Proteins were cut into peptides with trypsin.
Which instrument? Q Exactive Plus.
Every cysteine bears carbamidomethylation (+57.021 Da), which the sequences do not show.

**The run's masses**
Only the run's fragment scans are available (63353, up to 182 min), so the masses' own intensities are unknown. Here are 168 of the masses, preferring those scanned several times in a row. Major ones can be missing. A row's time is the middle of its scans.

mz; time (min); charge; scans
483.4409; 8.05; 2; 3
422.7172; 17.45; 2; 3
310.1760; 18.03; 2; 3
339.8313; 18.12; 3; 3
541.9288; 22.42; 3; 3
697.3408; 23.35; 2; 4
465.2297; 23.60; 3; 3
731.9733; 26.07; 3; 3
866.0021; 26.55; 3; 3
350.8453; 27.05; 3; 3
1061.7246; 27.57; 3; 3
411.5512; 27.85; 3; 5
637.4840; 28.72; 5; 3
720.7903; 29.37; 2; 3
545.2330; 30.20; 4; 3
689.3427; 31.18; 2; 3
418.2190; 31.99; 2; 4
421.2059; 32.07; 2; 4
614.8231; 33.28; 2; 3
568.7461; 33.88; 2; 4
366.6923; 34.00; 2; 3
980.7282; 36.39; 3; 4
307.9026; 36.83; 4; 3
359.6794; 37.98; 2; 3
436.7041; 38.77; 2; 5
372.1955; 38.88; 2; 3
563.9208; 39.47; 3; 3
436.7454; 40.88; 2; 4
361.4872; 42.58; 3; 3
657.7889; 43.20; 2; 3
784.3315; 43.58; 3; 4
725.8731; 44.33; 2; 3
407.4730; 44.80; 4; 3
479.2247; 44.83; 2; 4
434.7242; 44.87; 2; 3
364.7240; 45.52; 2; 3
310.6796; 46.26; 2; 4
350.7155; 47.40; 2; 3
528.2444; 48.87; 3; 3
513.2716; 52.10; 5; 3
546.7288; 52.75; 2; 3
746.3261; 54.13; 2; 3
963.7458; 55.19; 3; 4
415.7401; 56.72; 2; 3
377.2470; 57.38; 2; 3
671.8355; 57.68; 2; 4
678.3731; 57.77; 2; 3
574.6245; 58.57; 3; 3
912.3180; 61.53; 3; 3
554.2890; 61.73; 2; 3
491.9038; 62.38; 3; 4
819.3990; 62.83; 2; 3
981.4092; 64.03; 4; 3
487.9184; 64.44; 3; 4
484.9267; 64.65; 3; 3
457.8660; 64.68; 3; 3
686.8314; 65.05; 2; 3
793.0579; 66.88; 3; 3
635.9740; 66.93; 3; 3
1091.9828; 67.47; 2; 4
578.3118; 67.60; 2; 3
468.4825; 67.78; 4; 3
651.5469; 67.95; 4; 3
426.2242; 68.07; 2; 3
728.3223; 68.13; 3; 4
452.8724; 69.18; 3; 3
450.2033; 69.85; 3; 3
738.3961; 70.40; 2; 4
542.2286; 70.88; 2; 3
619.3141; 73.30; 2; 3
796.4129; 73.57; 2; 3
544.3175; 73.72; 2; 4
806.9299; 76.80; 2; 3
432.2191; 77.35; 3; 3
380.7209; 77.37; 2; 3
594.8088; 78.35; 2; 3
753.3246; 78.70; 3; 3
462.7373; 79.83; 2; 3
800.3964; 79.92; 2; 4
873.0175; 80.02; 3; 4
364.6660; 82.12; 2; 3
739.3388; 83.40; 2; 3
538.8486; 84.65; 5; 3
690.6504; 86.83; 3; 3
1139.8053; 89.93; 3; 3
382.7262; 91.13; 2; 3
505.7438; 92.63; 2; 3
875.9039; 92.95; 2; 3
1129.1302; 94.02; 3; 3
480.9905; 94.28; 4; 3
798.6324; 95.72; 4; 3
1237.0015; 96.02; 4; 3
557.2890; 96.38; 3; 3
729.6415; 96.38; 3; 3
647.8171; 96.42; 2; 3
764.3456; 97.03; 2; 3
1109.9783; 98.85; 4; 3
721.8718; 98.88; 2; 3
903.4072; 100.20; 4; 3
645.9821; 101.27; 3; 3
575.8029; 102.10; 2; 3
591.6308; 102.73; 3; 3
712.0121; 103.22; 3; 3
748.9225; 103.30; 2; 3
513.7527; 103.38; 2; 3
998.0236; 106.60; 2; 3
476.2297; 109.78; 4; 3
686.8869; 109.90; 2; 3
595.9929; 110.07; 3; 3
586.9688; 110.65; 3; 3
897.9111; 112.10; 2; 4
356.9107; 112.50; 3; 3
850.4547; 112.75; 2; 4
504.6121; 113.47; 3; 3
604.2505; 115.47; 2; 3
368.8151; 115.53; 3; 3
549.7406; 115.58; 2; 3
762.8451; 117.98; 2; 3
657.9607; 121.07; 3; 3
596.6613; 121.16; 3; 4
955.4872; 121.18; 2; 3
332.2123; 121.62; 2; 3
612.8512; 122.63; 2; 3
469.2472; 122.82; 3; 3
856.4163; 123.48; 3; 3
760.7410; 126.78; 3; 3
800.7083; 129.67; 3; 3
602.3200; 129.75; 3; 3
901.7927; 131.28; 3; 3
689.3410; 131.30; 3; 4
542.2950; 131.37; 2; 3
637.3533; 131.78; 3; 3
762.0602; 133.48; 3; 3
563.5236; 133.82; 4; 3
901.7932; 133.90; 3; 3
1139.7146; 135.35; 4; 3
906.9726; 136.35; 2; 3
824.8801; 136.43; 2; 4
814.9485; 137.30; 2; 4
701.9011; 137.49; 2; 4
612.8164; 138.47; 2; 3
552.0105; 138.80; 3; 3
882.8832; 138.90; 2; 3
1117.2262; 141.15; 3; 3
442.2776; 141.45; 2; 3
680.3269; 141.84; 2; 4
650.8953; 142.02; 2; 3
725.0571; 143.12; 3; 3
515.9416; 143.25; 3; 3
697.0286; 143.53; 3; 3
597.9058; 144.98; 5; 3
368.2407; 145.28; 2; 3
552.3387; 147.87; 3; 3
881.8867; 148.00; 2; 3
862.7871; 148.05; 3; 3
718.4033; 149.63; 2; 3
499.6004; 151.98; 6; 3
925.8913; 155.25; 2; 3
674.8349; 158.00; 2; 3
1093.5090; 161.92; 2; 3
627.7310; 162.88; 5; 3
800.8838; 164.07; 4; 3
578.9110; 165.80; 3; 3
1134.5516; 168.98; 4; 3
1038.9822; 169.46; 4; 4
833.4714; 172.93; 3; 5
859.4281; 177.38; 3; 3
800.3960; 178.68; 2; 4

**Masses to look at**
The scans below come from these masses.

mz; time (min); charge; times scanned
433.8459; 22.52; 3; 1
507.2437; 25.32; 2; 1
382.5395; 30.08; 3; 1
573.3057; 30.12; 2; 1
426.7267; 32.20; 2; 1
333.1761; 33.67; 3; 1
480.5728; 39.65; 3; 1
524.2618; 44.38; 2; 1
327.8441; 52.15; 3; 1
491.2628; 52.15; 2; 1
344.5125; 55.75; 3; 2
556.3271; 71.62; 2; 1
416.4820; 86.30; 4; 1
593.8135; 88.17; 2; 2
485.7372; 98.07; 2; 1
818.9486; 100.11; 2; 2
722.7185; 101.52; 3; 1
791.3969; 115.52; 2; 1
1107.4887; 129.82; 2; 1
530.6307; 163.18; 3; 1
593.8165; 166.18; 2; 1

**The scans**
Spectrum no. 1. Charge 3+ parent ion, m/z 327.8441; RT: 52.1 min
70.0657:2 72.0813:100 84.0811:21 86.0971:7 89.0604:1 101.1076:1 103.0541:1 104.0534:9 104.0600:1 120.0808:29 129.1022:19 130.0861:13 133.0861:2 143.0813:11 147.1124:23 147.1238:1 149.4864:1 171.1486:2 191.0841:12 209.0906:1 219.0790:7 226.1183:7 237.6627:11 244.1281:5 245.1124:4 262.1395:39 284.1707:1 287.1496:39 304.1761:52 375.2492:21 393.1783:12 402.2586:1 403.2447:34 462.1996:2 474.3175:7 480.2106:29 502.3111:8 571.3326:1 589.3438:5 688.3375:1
What each peak is: y1 +K (147.1124) | y2 +D (262.1395) | y3 +M (393.1783) | y4 +S (480.2106) | b2 +FR (304.1761) | b3 +V (403.2447) | b4 +V (502.3111) | b5 +S (589.3438) | y1-18 (129.1022) | y1-17 (130.0861) | y2-18 (244.1281) | y2-17 (245.1124) | y4-18 (462.1996) | b2-17 (287.1496) | b5-18 (571.3326) | a3 (375.2492) | a4 (474.3175) | SM-28 internal (191.0841) | SM internal (219.0790) | immonium V (72.0813) | immonium K-17 (84.0811) | immonium K (101.1076) | immonium M (104.0534) | immonium F (120.0808)
Best candidate: FRVVSMDK - very high

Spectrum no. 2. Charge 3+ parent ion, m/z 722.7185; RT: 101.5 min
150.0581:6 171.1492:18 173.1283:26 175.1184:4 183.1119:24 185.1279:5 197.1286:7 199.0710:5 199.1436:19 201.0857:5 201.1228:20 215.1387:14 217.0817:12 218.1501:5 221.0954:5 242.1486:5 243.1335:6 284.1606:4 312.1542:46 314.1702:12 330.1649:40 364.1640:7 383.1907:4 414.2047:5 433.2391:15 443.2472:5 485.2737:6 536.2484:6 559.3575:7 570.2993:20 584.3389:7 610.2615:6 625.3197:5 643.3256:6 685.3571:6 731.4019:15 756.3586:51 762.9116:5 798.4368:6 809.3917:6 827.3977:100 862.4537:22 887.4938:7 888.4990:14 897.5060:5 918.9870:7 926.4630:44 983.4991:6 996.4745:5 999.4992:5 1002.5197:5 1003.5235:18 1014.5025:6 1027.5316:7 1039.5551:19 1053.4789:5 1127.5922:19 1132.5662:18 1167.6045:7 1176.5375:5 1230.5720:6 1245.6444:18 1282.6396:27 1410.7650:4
What each peak is: y2 +AK (218.1501) | y4 +SQ (433.2391) | y5 +H (570.2993) | y7 +GE (756.3586) | y8 +A (827.3977) | y8(2+) (414.2047) | y9 +V (926.4630) | y10 +L (1039.5551) | y11 +Q (1167.6045) | y12 +D (1282.6396) | y16(2+) (862.4537) | y17(2+) +I (918.9870) | y18(2+) +E (983.4991) | b2 +LS (201.1228) | b3 +E (330.1649) | b4 +I (443.2472) | b6 +AE (643.3256) | b10 (1127.5922) | b13 +LVA (1410.7650) | y8-18 (809.3917) | b2-18 (183.1119) | b3-18 (312.1542) | b6-18 (625.3197) | a2 (173.1283) | IA internal (185.1279) | SE-18 internal (199.0710) | AE internal (201.0857) | EI-28 internal (215.1387) | SE internal (217.0817) | QL internal (242.1486) | EI internal (243.1335) | EIA internal (314.1702) | LKDQ internal (485.2737)
Best candidate: LSEIAELKDQLVAGEHSQAK - very high

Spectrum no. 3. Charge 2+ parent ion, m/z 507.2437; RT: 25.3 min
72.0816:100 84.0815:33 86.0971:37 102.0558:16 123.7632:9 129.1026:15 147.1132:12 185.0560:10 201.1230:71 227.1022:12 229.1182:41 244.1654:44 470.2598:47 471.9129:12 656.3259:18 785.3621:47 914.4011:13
What each peak is: y1 +K (147.1132) | y2 +P (244.1654) | y4 +PE (470.2598) | y6 +GE (656.3259) | y7 +E (785.3621) | y8 +E (914.4011) | b2 +VE (229.1182) | y1-18 (129.1026) | a2 (201.1230) | EP internal (227.1022) | immonium V (72.0816) | immonium K-17 (84.0815) | immonium E (102.0558)
Best candidate: VEEGEPEPK - very high

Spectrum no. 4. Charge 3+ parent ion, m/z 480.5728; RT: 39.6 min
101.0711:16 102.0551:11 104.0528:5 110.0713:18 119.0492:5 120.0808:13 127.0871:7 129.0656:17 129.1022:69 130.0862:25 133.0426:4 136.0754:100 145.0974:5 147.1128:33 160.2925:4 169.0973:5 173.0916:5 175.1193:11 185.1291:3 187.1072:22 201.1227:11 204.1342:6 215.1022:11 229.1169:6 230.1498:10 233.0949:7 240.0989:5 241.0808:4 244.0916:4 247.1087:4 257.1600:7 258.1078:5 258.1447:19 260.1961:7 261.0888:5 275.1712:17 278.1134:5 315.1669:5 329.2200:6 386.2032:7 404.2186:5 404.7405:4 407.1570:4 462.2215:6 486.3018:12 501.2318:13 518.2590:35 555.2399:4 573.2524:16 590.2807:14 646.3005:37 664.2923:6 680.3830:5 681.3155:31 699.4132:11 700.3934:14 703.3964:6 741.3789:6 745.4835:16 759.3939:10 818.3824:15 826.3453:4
What each peak is: y1 +K (147.1128) | y2 +Q (275.1712) | y3 +E (404.2186) | y4 +N (518.2590) | y5 +Y (681.3155) | b2 +TK (230.1498) | b3 +V (329.2200) | b6 +DSD (646.3005) | b7 +L (759.3939) | y1-18 (129.1022) | y1-17 (130.0862) | y2-18 (257.1600) | y2-17 (258.1447) | y3-18 (386.2032) | y4-17 (501.2318) | y5-17 (664.2923) | b7-18 (741.3789) | VD-28 internal (187.1072) | DL-28 internal (201.1227) | VD internal (215.1022) | DL internal (229.1169) | EQ-18 internal (240.0989) | NE internal (244.0916) | EQ internal (258.1078) | YN internal (278.1134) | YNE internal (407.1570) | immonium Q (101.0711) | immonium E (102.0551) | immonium Y (136.0754)
Best candidate: TKVDSDLYNEQK - very high

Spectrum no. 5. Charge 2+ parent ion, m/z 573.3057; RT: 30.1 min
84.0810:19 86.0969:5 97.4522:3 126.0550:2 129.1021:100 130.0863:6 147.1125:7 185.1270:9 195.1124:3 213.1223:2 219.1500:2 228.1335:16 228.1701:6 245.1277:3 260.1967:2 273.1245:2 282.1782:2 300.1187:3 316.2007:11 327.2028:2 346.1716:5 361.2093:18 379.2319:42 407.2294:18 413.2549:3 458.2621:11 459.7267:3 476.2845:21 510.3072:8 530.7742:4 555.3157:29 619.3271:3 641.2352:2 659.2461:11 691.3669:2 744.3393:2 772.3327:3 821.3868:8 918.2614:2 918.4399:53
What each peak is: y1 +K (147.1125) | y2 +I (260.1967) | y5 +TEE (619.3271) | y7 +SD (821.3868) | y8 +P (918.4399) | y8(2+) (459.7267) | b2 +VK (228.1701) | y1-18 (129.1021) | y1-17 (130.0863) | PSD internal (300.1187) | PSDTEE internal (659.2461) | immonium K-17 (84.0810) | immonium L/I (86.0969)
Best candidate: VKPSDTEEIK - very high

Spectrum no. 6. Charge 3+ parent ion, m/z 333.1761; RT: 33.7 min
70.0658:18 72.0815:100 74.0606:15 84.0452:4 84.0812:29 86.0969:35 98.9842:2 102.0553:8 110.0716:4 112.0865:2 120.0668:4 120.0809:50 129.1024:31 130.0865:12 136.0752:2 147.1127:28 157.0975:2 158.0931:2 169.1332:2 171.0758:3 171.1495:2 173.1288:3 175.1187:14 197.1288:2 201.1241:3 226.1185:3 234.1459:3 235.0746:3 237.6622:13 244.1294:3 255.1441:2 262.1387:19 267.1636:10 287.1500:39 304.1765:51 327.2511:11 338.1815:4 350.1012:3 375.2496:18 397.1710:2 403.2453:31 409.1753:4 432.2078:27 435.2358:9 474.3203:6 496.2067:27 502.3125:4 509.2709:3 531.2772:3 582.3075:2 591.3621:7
Against scan 1, this peptide measures about 16.00 Da heavier. Shared peaks include scan 1's b2, b3, b4, y1 and y2. Shifted by that mass: scan 1's y3 to 409.1753, y4 to 496.2067.
What each peak is: y1 +K (147.1127) | y1(2+) (74.0606) | y2 +D (262.1387) | y3 +M[Oxidation] (409.1753) | y4 +S (496.2067) | b2 +FR (304.1765) | b3 +V (403.2453) | b4 +V (502.3125) | y1-18 (129.1024) | y1-17 (130.0865) | y2-18 (244.1294) | y4-64 (432.2078) | y5-64 (531.2772) | b2-17 (287.1500) | a3 (375.2496) | a4 (474.3203) | SM[Oxidation] internal (235.0746) | SM[Oxidation]D internal (350.1012) | immonium V (72.0815) | immonium K-17 (84.0812) | immonium R-17 (112.0865) | immonium F (120.0809)
Best candidate: FRVVSM[Oxidation]DK - very high

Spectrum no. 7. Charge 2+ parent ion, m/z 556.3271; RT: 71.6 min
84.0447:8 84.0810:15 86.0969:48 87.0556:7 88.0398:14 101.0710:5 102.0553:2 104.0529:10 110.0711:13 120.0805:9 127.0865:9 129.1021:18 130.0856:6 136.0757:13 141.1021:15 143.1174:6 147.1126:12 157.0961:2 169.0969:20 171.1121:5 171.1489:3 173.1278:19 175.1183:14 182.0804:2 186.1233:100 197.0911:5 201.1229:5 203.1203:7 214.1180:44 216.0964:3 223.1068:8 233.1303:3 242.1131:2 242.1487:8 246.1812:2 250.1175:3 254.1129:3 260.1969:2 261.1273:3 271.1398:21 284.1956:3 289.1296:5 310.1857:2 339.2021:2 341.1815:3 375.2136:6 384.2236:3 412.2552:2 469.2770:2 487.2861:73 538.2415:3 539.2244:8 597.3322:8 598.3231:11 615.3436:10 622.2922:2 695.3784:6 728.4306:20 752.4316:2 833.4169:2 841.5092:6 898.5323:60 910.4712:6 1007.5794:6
What each peak is: y1 +K (147.1126) | y2 +V (246.1812) | y5 +PGS (487.2861) | y6 +Q (615.3436) | y7 +I (728.4306) | y8 +L (841.5092) | y9 +G (898.5323) | b2 +NV (214.1180) | b3 +G (271.1398) | b4 +L (384.2236) | y1-18 (129.1021) | y1-17 (130.0856) | y5-18 (469.2770) | y6-18 (597.3322) | y6-17 (598.3231) | y8-18(2+) (412.2552) | b2-17 (197.0911) | b3-17 (254.1129) | a1 (87.0556) | a2 (186.1233) | GL-28 internal (143.1174) | VG internal (157.0961) | GL internal (171.1121) | PGS internal (242.1131) | IQ internal (242.1487) | GLI internal (284.1956) | IQP internal (339.2021) | PGSV internal (341.1815) | immonium Q-17 (84.0447) | immonium K-17 (84.0810) | immonium L/I (86.0969) | immonium Q (101.0710)
Best candidate: NVGLIQPGSVK - very high

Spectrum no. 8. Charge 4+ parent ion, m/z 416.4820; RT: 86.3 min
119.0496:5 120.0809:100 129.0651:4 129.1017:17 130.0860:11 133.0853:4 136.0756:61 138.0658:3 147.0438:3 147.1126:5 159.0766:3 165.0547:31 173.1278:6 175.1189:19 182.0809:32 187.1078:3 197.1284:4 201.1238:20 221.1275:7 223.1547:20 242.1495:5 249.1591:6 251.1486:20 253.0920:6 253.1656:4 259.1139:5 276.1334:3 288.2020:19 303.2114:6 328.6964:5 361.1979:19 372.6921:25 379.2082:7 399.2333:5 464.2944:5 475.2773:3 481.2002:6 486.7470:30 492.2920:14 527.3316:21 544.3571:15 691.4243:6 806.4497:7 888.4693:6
What each peak is: y1 +K (147.1126) | y2 +R (303.2114) | y4 +QI (544.3571) | y5 +F (691.4243) | y6 +D (806.4497) | b2 +HI (251.1486) | b3 +Q (379.2082) | b4 +L (492.2920) | b6(2+) +HD (372.6921) | b8(2+) +LD (486.7470) | y1-18 (129.1017) | y1-17 (130.0860) | y4-17 (527.3316) | b3-18 (361.1979) | a2 (223.1547) | a4 (464.2944) | IQ internal (242.1495) | HD internal (253.0920) | FQ internal (276.1334) | HDLD internal (481.2002) | immonium F (120.0809)
Best candidate: HIQLHDLDFQIRK - very high

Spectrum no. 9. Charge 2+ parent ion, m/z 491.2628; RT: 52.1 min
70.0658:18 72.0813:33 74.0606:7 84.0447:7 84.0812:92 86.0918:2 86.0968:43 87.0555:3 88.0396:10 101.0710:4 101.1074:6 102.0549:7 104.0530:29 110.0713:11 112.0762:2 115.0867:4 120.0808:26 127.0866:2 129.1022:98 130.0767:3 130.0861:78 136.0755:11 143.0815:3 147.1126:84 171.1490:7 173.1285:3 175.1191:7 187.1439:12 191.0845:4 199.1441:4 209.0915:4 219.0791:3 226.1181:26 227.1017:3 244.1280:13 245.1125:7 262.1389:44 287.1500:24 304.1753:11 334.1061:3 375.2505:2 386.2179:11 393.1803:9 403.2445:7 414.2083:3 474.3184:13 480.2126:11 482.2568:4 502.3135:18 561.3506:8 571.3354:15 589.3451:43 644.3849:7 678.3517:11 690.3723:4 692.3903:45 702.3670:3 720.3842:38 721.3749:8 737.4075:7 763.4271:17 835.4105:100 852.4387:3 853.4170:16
Same neutral mass as scan 1, at another charge and at about the same time. Recurring here: that scan's b2, b3, b4, b5, y1, y2, y3 and y4.
What each peak is: y1 +K (147.1126) | y2 +D (262.1389) | y3 +M (393.1803) | y4 +S (480.2126) | y6 +VV (678.3517) | b2 +FR (304.1753) | b3 +V (403.2445) | b4 +V (502.3135) | b5 +S (589.3451) | b6 +M (720.3842) | b7 +D (835.4105) | y1-18 (129.1022) | y1-17 (130.0861) | y2-18 (244.1280) | y2-17 (245.1125) | b2-17 (287.1500) | b3-17 (386.2179) | b5-18 (571.3354) | b6-18 (702.3670) | a3 (375.2505) | a4 (474.3184) | a5 (561.3506) | a6 (692.3903) | prec-18(2+) (482.2568) | VV-28 internal (171.1490) | SM-28 internal (191.0845) | VV internal (199.1441) | SM internal (219.0791) | SMD internal (334.1061) | immonium V (72.0813) | immonium K-17 (84.0812) | immonium D (88.0396) | immonium K (101.1074) | immonium M (104.0530) | immonium F (120.0808)
Best candidate: FRVVSMDK - very high

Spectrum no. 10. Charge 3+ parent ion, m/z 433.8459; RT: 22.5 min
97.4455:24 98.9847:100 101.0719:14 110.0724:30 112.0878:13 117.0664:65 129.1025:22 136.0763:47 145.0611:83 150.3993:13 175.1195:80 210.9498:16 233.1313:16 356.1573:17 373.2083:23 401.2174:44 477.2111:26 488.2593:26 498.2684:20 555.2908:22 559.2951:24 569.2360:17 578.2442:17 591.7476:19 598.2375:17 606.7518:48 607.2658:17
What each peak is: none
Best candidate: unassigned

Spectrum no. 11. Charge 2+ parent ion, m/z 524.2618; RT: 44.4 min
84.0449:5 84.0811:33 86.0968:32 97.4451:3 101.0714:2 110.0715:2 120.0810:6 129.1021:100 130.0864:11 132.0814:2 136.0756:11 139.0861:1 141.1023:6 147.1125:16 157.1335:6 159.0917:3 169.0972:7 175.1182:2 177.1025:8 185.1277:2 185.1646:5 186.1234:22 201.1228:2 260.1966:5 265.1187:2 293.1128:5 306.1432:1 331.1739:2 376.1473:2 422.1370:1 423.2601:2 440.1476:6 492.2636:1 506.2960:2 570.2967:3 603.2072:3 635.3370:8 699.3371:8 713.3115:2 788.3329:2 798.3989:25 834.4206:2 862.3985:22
What each peak is: y1 +K (147.1125) | y2 +L (260.1966) | y3 +Y (423.2601) | y4 +M[Oxidation] (570.2967) | y5 +E (699.3371) | y6 +Y (862.3985) | b2 +GK (186.1234) | b6 (788.3329) | y1-18 (129.1021) | y1-17 (130.0864) | y4-64 (506.2960) | y5-64 (635.3370) | y6-64 (798.3989) | b2-17 (169.0972) | b3-18 (331.1739) | prec-64(2+) (492.2636) | YEM[Oxidation]-18 internal (422.1370) | YEM[Oxidation] internal (440.1476) | YEM[Oxidation]Y internal (603.2072) | immonium E-18 (84.0449) | immonium K-17 (84.0811) | immonium L/I (86.0968) | immonium Y (136.0756)
Best candidate: GKYEM[Oxidation]YLK - very high

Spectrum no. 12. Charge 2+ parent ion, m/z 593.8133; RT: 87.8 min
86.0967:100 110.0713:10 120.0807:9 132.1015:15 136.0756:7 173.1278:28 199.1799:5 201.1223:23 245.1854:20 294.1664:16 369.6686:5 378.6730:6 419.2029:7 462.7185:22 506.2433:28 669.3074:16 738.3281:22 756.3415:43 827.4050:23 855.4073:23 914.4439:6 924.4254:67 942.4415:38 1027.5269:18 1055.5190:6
What each peak is: y1 +L (132.1015) | y2 +L (245.1854) | b2 +RH (294.1664) | b4 +PD (506.2433) | b5 +Y (669.3074) | b6 +S (756.3415) | b6(2+) (378.6730) | b7 +V (855.4073) | b8 +S (942.4415) | b9 +L (1055.5190) | b6-18 (738.3281) | b6-18(2+) (369.6686) | b7-18(2+) (419.2029) | b8-18 (924.4254) | b8-18(2+) (462.7185) | a8 (914.4439) | a9 (1027.5269) | SL-28 internal (173.1278) | SL internal (201.1223) | immonium L/I (86.0967) | immonium H (110.0713) | immonium Y (136.0756)
Best candidate: RHPDYSVSLL - very high

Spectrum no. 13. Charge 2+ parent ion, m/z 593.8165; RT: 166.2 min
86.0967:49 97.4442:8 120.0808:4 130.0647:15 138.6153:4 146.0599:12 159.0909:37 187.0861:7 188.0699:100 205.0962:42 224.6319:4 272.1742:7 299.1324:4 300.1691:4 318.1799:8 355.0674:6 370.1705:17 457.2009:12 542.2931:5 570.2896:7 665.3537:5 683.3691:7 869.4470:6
What each peak is: y1 +W (205.0962) | y2 +L (318.1799) | b5 (457.2009) | b6 +I (570.2896) | b7 +L (683.3691) | b8 +W (869.4470) | y1-18 (187.0861) | y2-18 (300.1691) | b7-18 (665.3537) | a6 (542.2931) | PSN internal (299.1324) | PSNA internal (370.1705) | immonium L/I (86.0967) | immonium W (159.0909)
Best candidate: SPSNAILWLW - very high

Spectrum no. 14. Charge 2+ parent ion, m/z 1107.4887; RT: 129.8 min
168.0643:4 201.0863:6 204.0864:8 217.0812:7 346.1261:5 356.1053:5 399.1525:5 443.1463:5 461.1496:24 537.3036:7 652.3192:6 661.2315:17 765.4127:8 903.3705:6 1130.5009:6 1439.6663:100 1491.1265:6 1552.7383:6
What each peak is: y4 (537.3036) | y5 +D (652.3192) | y6 +L (765.4127) | y12 (1439.6663) | y13 +I (1552.7383) | b2 +AE (201.0863) | b6 (661.2315) | b4-18 (399.1525) | ES internal (217.0812) | ESE internal (346.1261) | SEED internal (461.1496)
Best candidate: AESEEDIPADDFELDNLYK isolated at M+1 - high

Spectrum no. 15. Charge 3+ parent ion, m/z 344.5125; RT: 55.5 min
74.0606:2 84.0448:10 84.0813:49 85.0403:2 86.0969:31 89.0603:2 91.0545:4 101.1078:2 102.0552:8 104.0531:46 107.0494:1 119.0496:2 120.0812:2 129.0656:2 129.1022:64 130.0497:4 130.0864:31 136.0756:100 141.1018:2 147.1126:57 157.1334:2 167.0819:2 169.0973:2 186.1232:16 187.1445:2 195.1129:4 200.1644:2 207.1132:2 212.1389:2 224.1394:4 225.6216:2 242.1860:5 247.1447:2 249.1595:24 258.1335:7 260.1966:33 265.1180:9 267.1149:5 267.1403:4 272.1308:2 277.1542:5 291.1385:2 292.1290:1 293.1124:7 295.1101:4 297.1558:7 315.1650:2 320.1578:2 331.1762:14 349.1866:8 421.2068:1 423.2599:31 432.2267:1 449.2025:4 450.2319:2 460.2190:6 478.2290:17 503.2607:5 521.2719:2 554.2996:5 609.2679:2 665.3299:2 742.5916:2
Relative to scan 11, this peptide measures about 15.99 Da lighter. Shared peaks include scan 11's b2, y1, y2 and y3. Shifted by that mass: scan 11's y4 to 554.2996.
What each peak is: y1 +K (147.1126) | y1(2+) (74.0606) | y2 +L (260.1966) | y3 +Y (423.2599) | y4 +M (554.2996) | b2 +GK (186.1232) | b3 +Y (349.1866) | b4 +E (478.2290) | b5 +M (609.2679) | y1-18 (129.1022) | y1-17 (130.0864) | y2-18 (242.1860) | y5-18 (665.3299) | b2-17 (169.0973) | b3-18 (331.1762) | b4-18 (460.2190) | a4 (450.2319) | YL-28 internal (249.1595) | YE-28 internal (265.1180) | MY-28 internal (267.1149) | YL internal (277.1542) | YE internal (293.1124) | MY internal (295.1101) | KYE internal (421.2068) | immonium E-18 (84.0448) | immonium K-17 (84.0813) | immonium L/I (86.0969) | immonium K (101.1078) | immonium E (102.0552) | immonium M (104.0531) | immonium Y (136.0756)
Best candidate: GKYEMYLK - very high

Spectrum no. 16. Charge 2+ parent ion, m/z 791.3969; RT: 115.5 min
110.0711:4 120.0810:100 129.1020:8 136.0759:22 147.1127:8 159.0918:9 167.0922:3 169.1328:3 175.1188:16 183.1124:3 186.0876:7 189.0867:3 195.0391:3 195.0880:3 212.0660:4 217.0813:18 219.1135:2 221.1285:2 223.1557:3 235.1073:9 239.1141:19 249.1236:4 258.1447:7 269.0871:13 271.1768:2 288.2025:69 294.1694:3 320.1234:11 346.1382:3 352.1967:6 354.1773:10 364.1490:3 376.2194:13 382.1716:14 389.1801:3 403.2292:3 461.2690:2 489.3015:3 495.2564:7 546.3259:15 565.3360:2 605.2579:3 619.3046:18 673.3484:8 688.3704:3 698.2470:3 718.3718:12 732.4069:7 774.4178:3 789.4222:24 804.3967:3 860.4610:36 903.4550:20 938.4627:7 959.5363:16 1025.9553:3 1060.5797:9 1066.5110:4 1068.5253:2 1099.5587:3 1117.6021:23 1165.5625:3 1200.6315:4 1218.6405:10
What each peak is: y1 +K (147.1127) | y3 +TQ (376.2194) | y4 +L (489.3015) | y5 +G (546.3259) | y6 +W (732.4069) | y7 +G (789.4222) | y8 +A (860.4610) | y9 +V (959.5363) | y10 +T (1060.5797) | y11 +G (1117.6021) | y12 +T (1218.6405) | b2 +TD (217.0813) | b3 +F (364.1490) | y1-18 (129.1020) | y2-17 (258.1447) | y12-18 (1200.6315) | b3-18 (346.1382) | b6-18 (605.2579) | a2 (189.0867) | FT-28 internal (221.1285) | FT internal (249.1236) | immonium F (120.0810) | immonium W (159.0918)
Best candidate: TDFTGTVAGWGLTQK - very high

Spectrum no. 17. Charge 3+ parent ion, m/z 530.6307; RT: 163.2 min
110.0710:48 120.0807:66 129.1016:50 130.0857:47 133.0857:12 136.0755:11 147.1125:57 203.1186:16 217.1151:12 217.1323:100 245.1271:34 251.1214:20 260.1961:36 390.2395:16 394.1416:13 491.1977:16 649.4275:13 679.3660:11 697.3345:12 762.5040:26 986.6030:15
What each peak is: y1 +K (147.1125) | y2 +L (260.1961) | y5 +IYL (649.4275) | y6 +L (762.5040) | y8 +SH (986.6030) | b2 +PF (245.1271) | b4 +MD (491.1977) | y1-18 (129.1016) | y1-17 (130.0857) | a2 (217.1323) | LIY internal (390.2395) | FMD internal (394.1416) | immonium H (110.0710) | immonium F (120.0807) | immonium Y (136.0755)
Best candidate: PFMDISHLIYLLK - very high

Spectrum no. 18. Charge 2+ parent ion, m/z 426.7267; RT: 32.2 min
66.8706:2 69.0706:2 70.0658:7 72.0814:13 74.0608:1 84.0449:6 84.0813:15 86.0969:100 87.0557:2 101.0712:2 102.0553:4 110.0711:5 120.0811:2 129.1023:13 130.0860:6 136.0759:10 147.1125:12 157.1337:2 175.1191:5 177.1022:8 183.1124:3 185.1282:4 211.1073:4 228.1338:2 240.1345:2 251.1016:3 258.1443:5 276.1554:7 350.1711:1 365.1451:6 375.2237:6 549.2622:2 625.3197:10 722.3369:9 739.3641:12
What each peak is: y1 +K (147.1125) | y2 +E (276.1554) | y3 +V (375.2237) | y5 +SY (625.3197) | y6 +N (739.3641) | b2 +IN (228.1338) | y1-18 (129.1023) | y1-17 (130.0860) | y2-18 (258.1443) | y6-17 (722.3369) | b2-17 (211.1073) | SY internal (251.1016) | SYV internal (350.1711) | NSY internal (365.1451) | immonium V (72.0814) | immonium E-18 (84.0449) | immonium K-17 (84.0813) | immonium L/I (86.0969) | immonium N (87.0557) | immonium E (102.0553) | immonium Y (136.0759)
Best candidate: INSYVEK - high

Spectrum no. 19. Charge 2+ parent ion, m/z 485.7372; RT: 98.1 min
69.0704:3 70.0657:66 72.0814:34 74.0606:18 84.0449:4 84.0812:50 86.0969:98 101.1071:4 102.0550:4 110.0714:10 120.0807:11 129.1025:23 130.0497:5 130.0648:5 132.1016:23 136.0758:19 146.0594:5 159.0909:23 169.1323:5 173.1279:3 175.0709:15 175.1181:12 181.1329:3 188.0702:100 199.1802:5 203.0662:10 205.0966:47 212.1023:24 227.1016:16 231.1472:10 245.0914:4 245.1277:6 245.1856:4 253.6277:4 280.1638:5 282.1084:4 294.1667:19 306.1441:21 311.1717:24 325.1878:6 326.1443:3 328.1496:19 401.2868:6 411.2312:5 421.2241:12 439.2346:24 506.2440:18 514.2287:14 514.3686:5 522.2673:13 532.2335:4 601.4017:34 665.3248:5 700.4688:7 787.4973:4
What each peak is: y1 +W (205.0966) | y2 +T (306.1441) | y4 +PE (532.2335) | b3 +KYF (439.2346) | b5 +PE (665.3248) | y4-18 (514.2287) | b3-18 (421.2241) | a1 (101.1071) | a3 (411.2312) | PET internal (328.1496) | immonium P (70.0657) | immonium T (74.0606) | immonium E-18 (84.0449) | immonium K-17 (84.0812) | immonium E (102.0550) | immonium F (120.0807) | immonium Y (136.0758) | immonium W (159.0909)
Best candidate: KYFPETW - moderate

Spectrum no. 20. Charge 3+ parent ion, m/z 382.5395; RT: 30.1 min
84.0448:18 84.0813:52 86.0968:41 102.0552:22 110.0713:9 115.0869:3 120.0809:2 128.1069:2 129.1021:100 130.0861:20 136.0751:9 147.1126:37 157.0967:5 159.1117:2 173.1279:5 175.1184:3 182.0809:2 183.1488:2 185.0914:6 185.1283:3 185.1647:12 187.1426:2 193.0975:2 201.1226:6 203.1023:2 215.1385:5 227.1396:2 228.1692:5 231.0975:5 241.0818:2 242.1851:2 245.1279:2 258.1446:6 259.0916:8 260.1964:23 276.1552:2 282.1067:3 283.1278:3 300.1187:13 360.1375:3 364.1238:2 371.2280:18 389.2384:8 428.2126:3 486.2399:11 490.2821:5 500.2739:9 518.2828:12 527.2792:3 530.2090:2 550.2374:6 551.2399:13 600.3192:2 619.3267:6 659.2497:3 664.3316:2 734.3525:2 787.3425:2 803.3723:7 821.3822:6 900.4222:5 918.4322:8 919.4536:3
The same neutral mass as scan 5, at another charge and at about the same time. Shared peaks include that scan's b2, y1, y2, y5, y7 and y8.
What each peak is: y1 +K (147.1126) | y2 +I (260.1964) | y3 +E (389.2384) | y4 +E (518.2828) | y5 +T (619.3267) | y6 +D (734.3525) | y7 +S (821.3822) | y8 +P (918.4322) | b2 +VK (228.1692) | b5 +PSD (527.2792) | y1-18 (129.1021) | y1-17 (130.0861) | y2-18 (242.1851) | y3-18 (371.2280) | y4-18 (500.2739) | y7-18 (803.3723) | y8-18 (900.4222) | PSD-18 internal (282.1067) | PSD internal (300.1187) | TEE internal (360.1375) | KPSD internal (428.2126) | PSDTE internal (530.2090) | PSDTEE internal (659.2497) | immonium E-18 (84.0448) | immonium K-17 (84.0813) | immonium L/I (86.0968) | immonium E (102.0552)
Best candidate: VKPSDTEEIK - very high

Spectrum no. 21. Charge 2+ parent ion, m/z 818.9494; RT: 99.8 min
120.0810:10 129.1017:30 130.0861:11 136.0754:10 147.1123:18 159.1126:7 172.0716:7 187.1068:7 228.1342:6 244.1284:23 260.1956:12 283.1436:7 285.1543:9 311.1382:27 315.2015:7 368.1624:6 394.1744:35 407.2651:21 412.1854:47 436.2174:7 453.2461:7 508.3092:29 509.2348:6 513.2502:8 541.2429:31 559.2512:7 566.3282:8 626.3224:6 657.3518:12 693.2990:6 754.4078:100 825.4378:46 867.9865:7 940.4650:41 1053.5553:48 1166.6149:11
What each peak is: y1 +K (147.1123) | y6 (657.3518) | y7 +P (754.4078) | y8 +A (825.4378) | y9 +D (940.4650) | y10 +L (1053.5553) | b2 +SV (187.1068) | b3 +G (244.1284) | y1-18 (129.1017) | y1-17 (130.0861) | b5-18 (453.2461) | b6-18 (566.3282) | a2 (159.1126) | VQ internal (228.1342) | GVQ internal (285.1543) | PPGQE internal (509.2348)
Best candidate: SVGVQLLDAPPGQEVK - very high

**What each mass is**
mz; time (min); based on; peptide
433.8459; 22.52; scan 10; unknown
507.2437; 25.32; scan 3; VEEGEPEPK
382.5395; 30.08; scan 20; VKPSDTEEIK
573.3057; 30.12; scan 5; VKPSDTEEIK
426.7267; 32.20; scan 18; INSYVEK
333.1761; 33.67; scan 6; FRVVSM[Oxidation]DK
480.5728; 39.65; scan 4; TKVDSDLYNEQK
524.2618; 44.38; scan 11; GKYEM[Oxidation]YLK
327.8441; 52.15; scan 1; FRVVSMDK
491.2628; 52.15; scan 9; FRVVSMDK
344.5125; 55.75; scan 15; GKYEMYLK
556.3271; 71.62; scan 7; NVGLIQPGSVK
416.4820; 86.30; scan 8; HIQLHDLDFQIRK
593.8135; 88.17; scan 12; RHPDYSVSLL
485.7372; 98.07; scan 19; KYFPETW (uncertain)
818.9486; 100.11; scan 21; SVGVQLLDAPPGQEVK
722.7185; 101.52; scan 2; LSEIAELKDQLVAGEHSQAK
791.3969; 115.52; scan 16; TDFTGTVAGWGLTQK
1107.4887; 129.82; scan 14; AESEEDIPADDFELDNLYK isolated at M+1
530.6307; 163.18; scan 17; PFMDISHLIYLLK
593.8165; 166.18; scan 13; SPSNAILWLW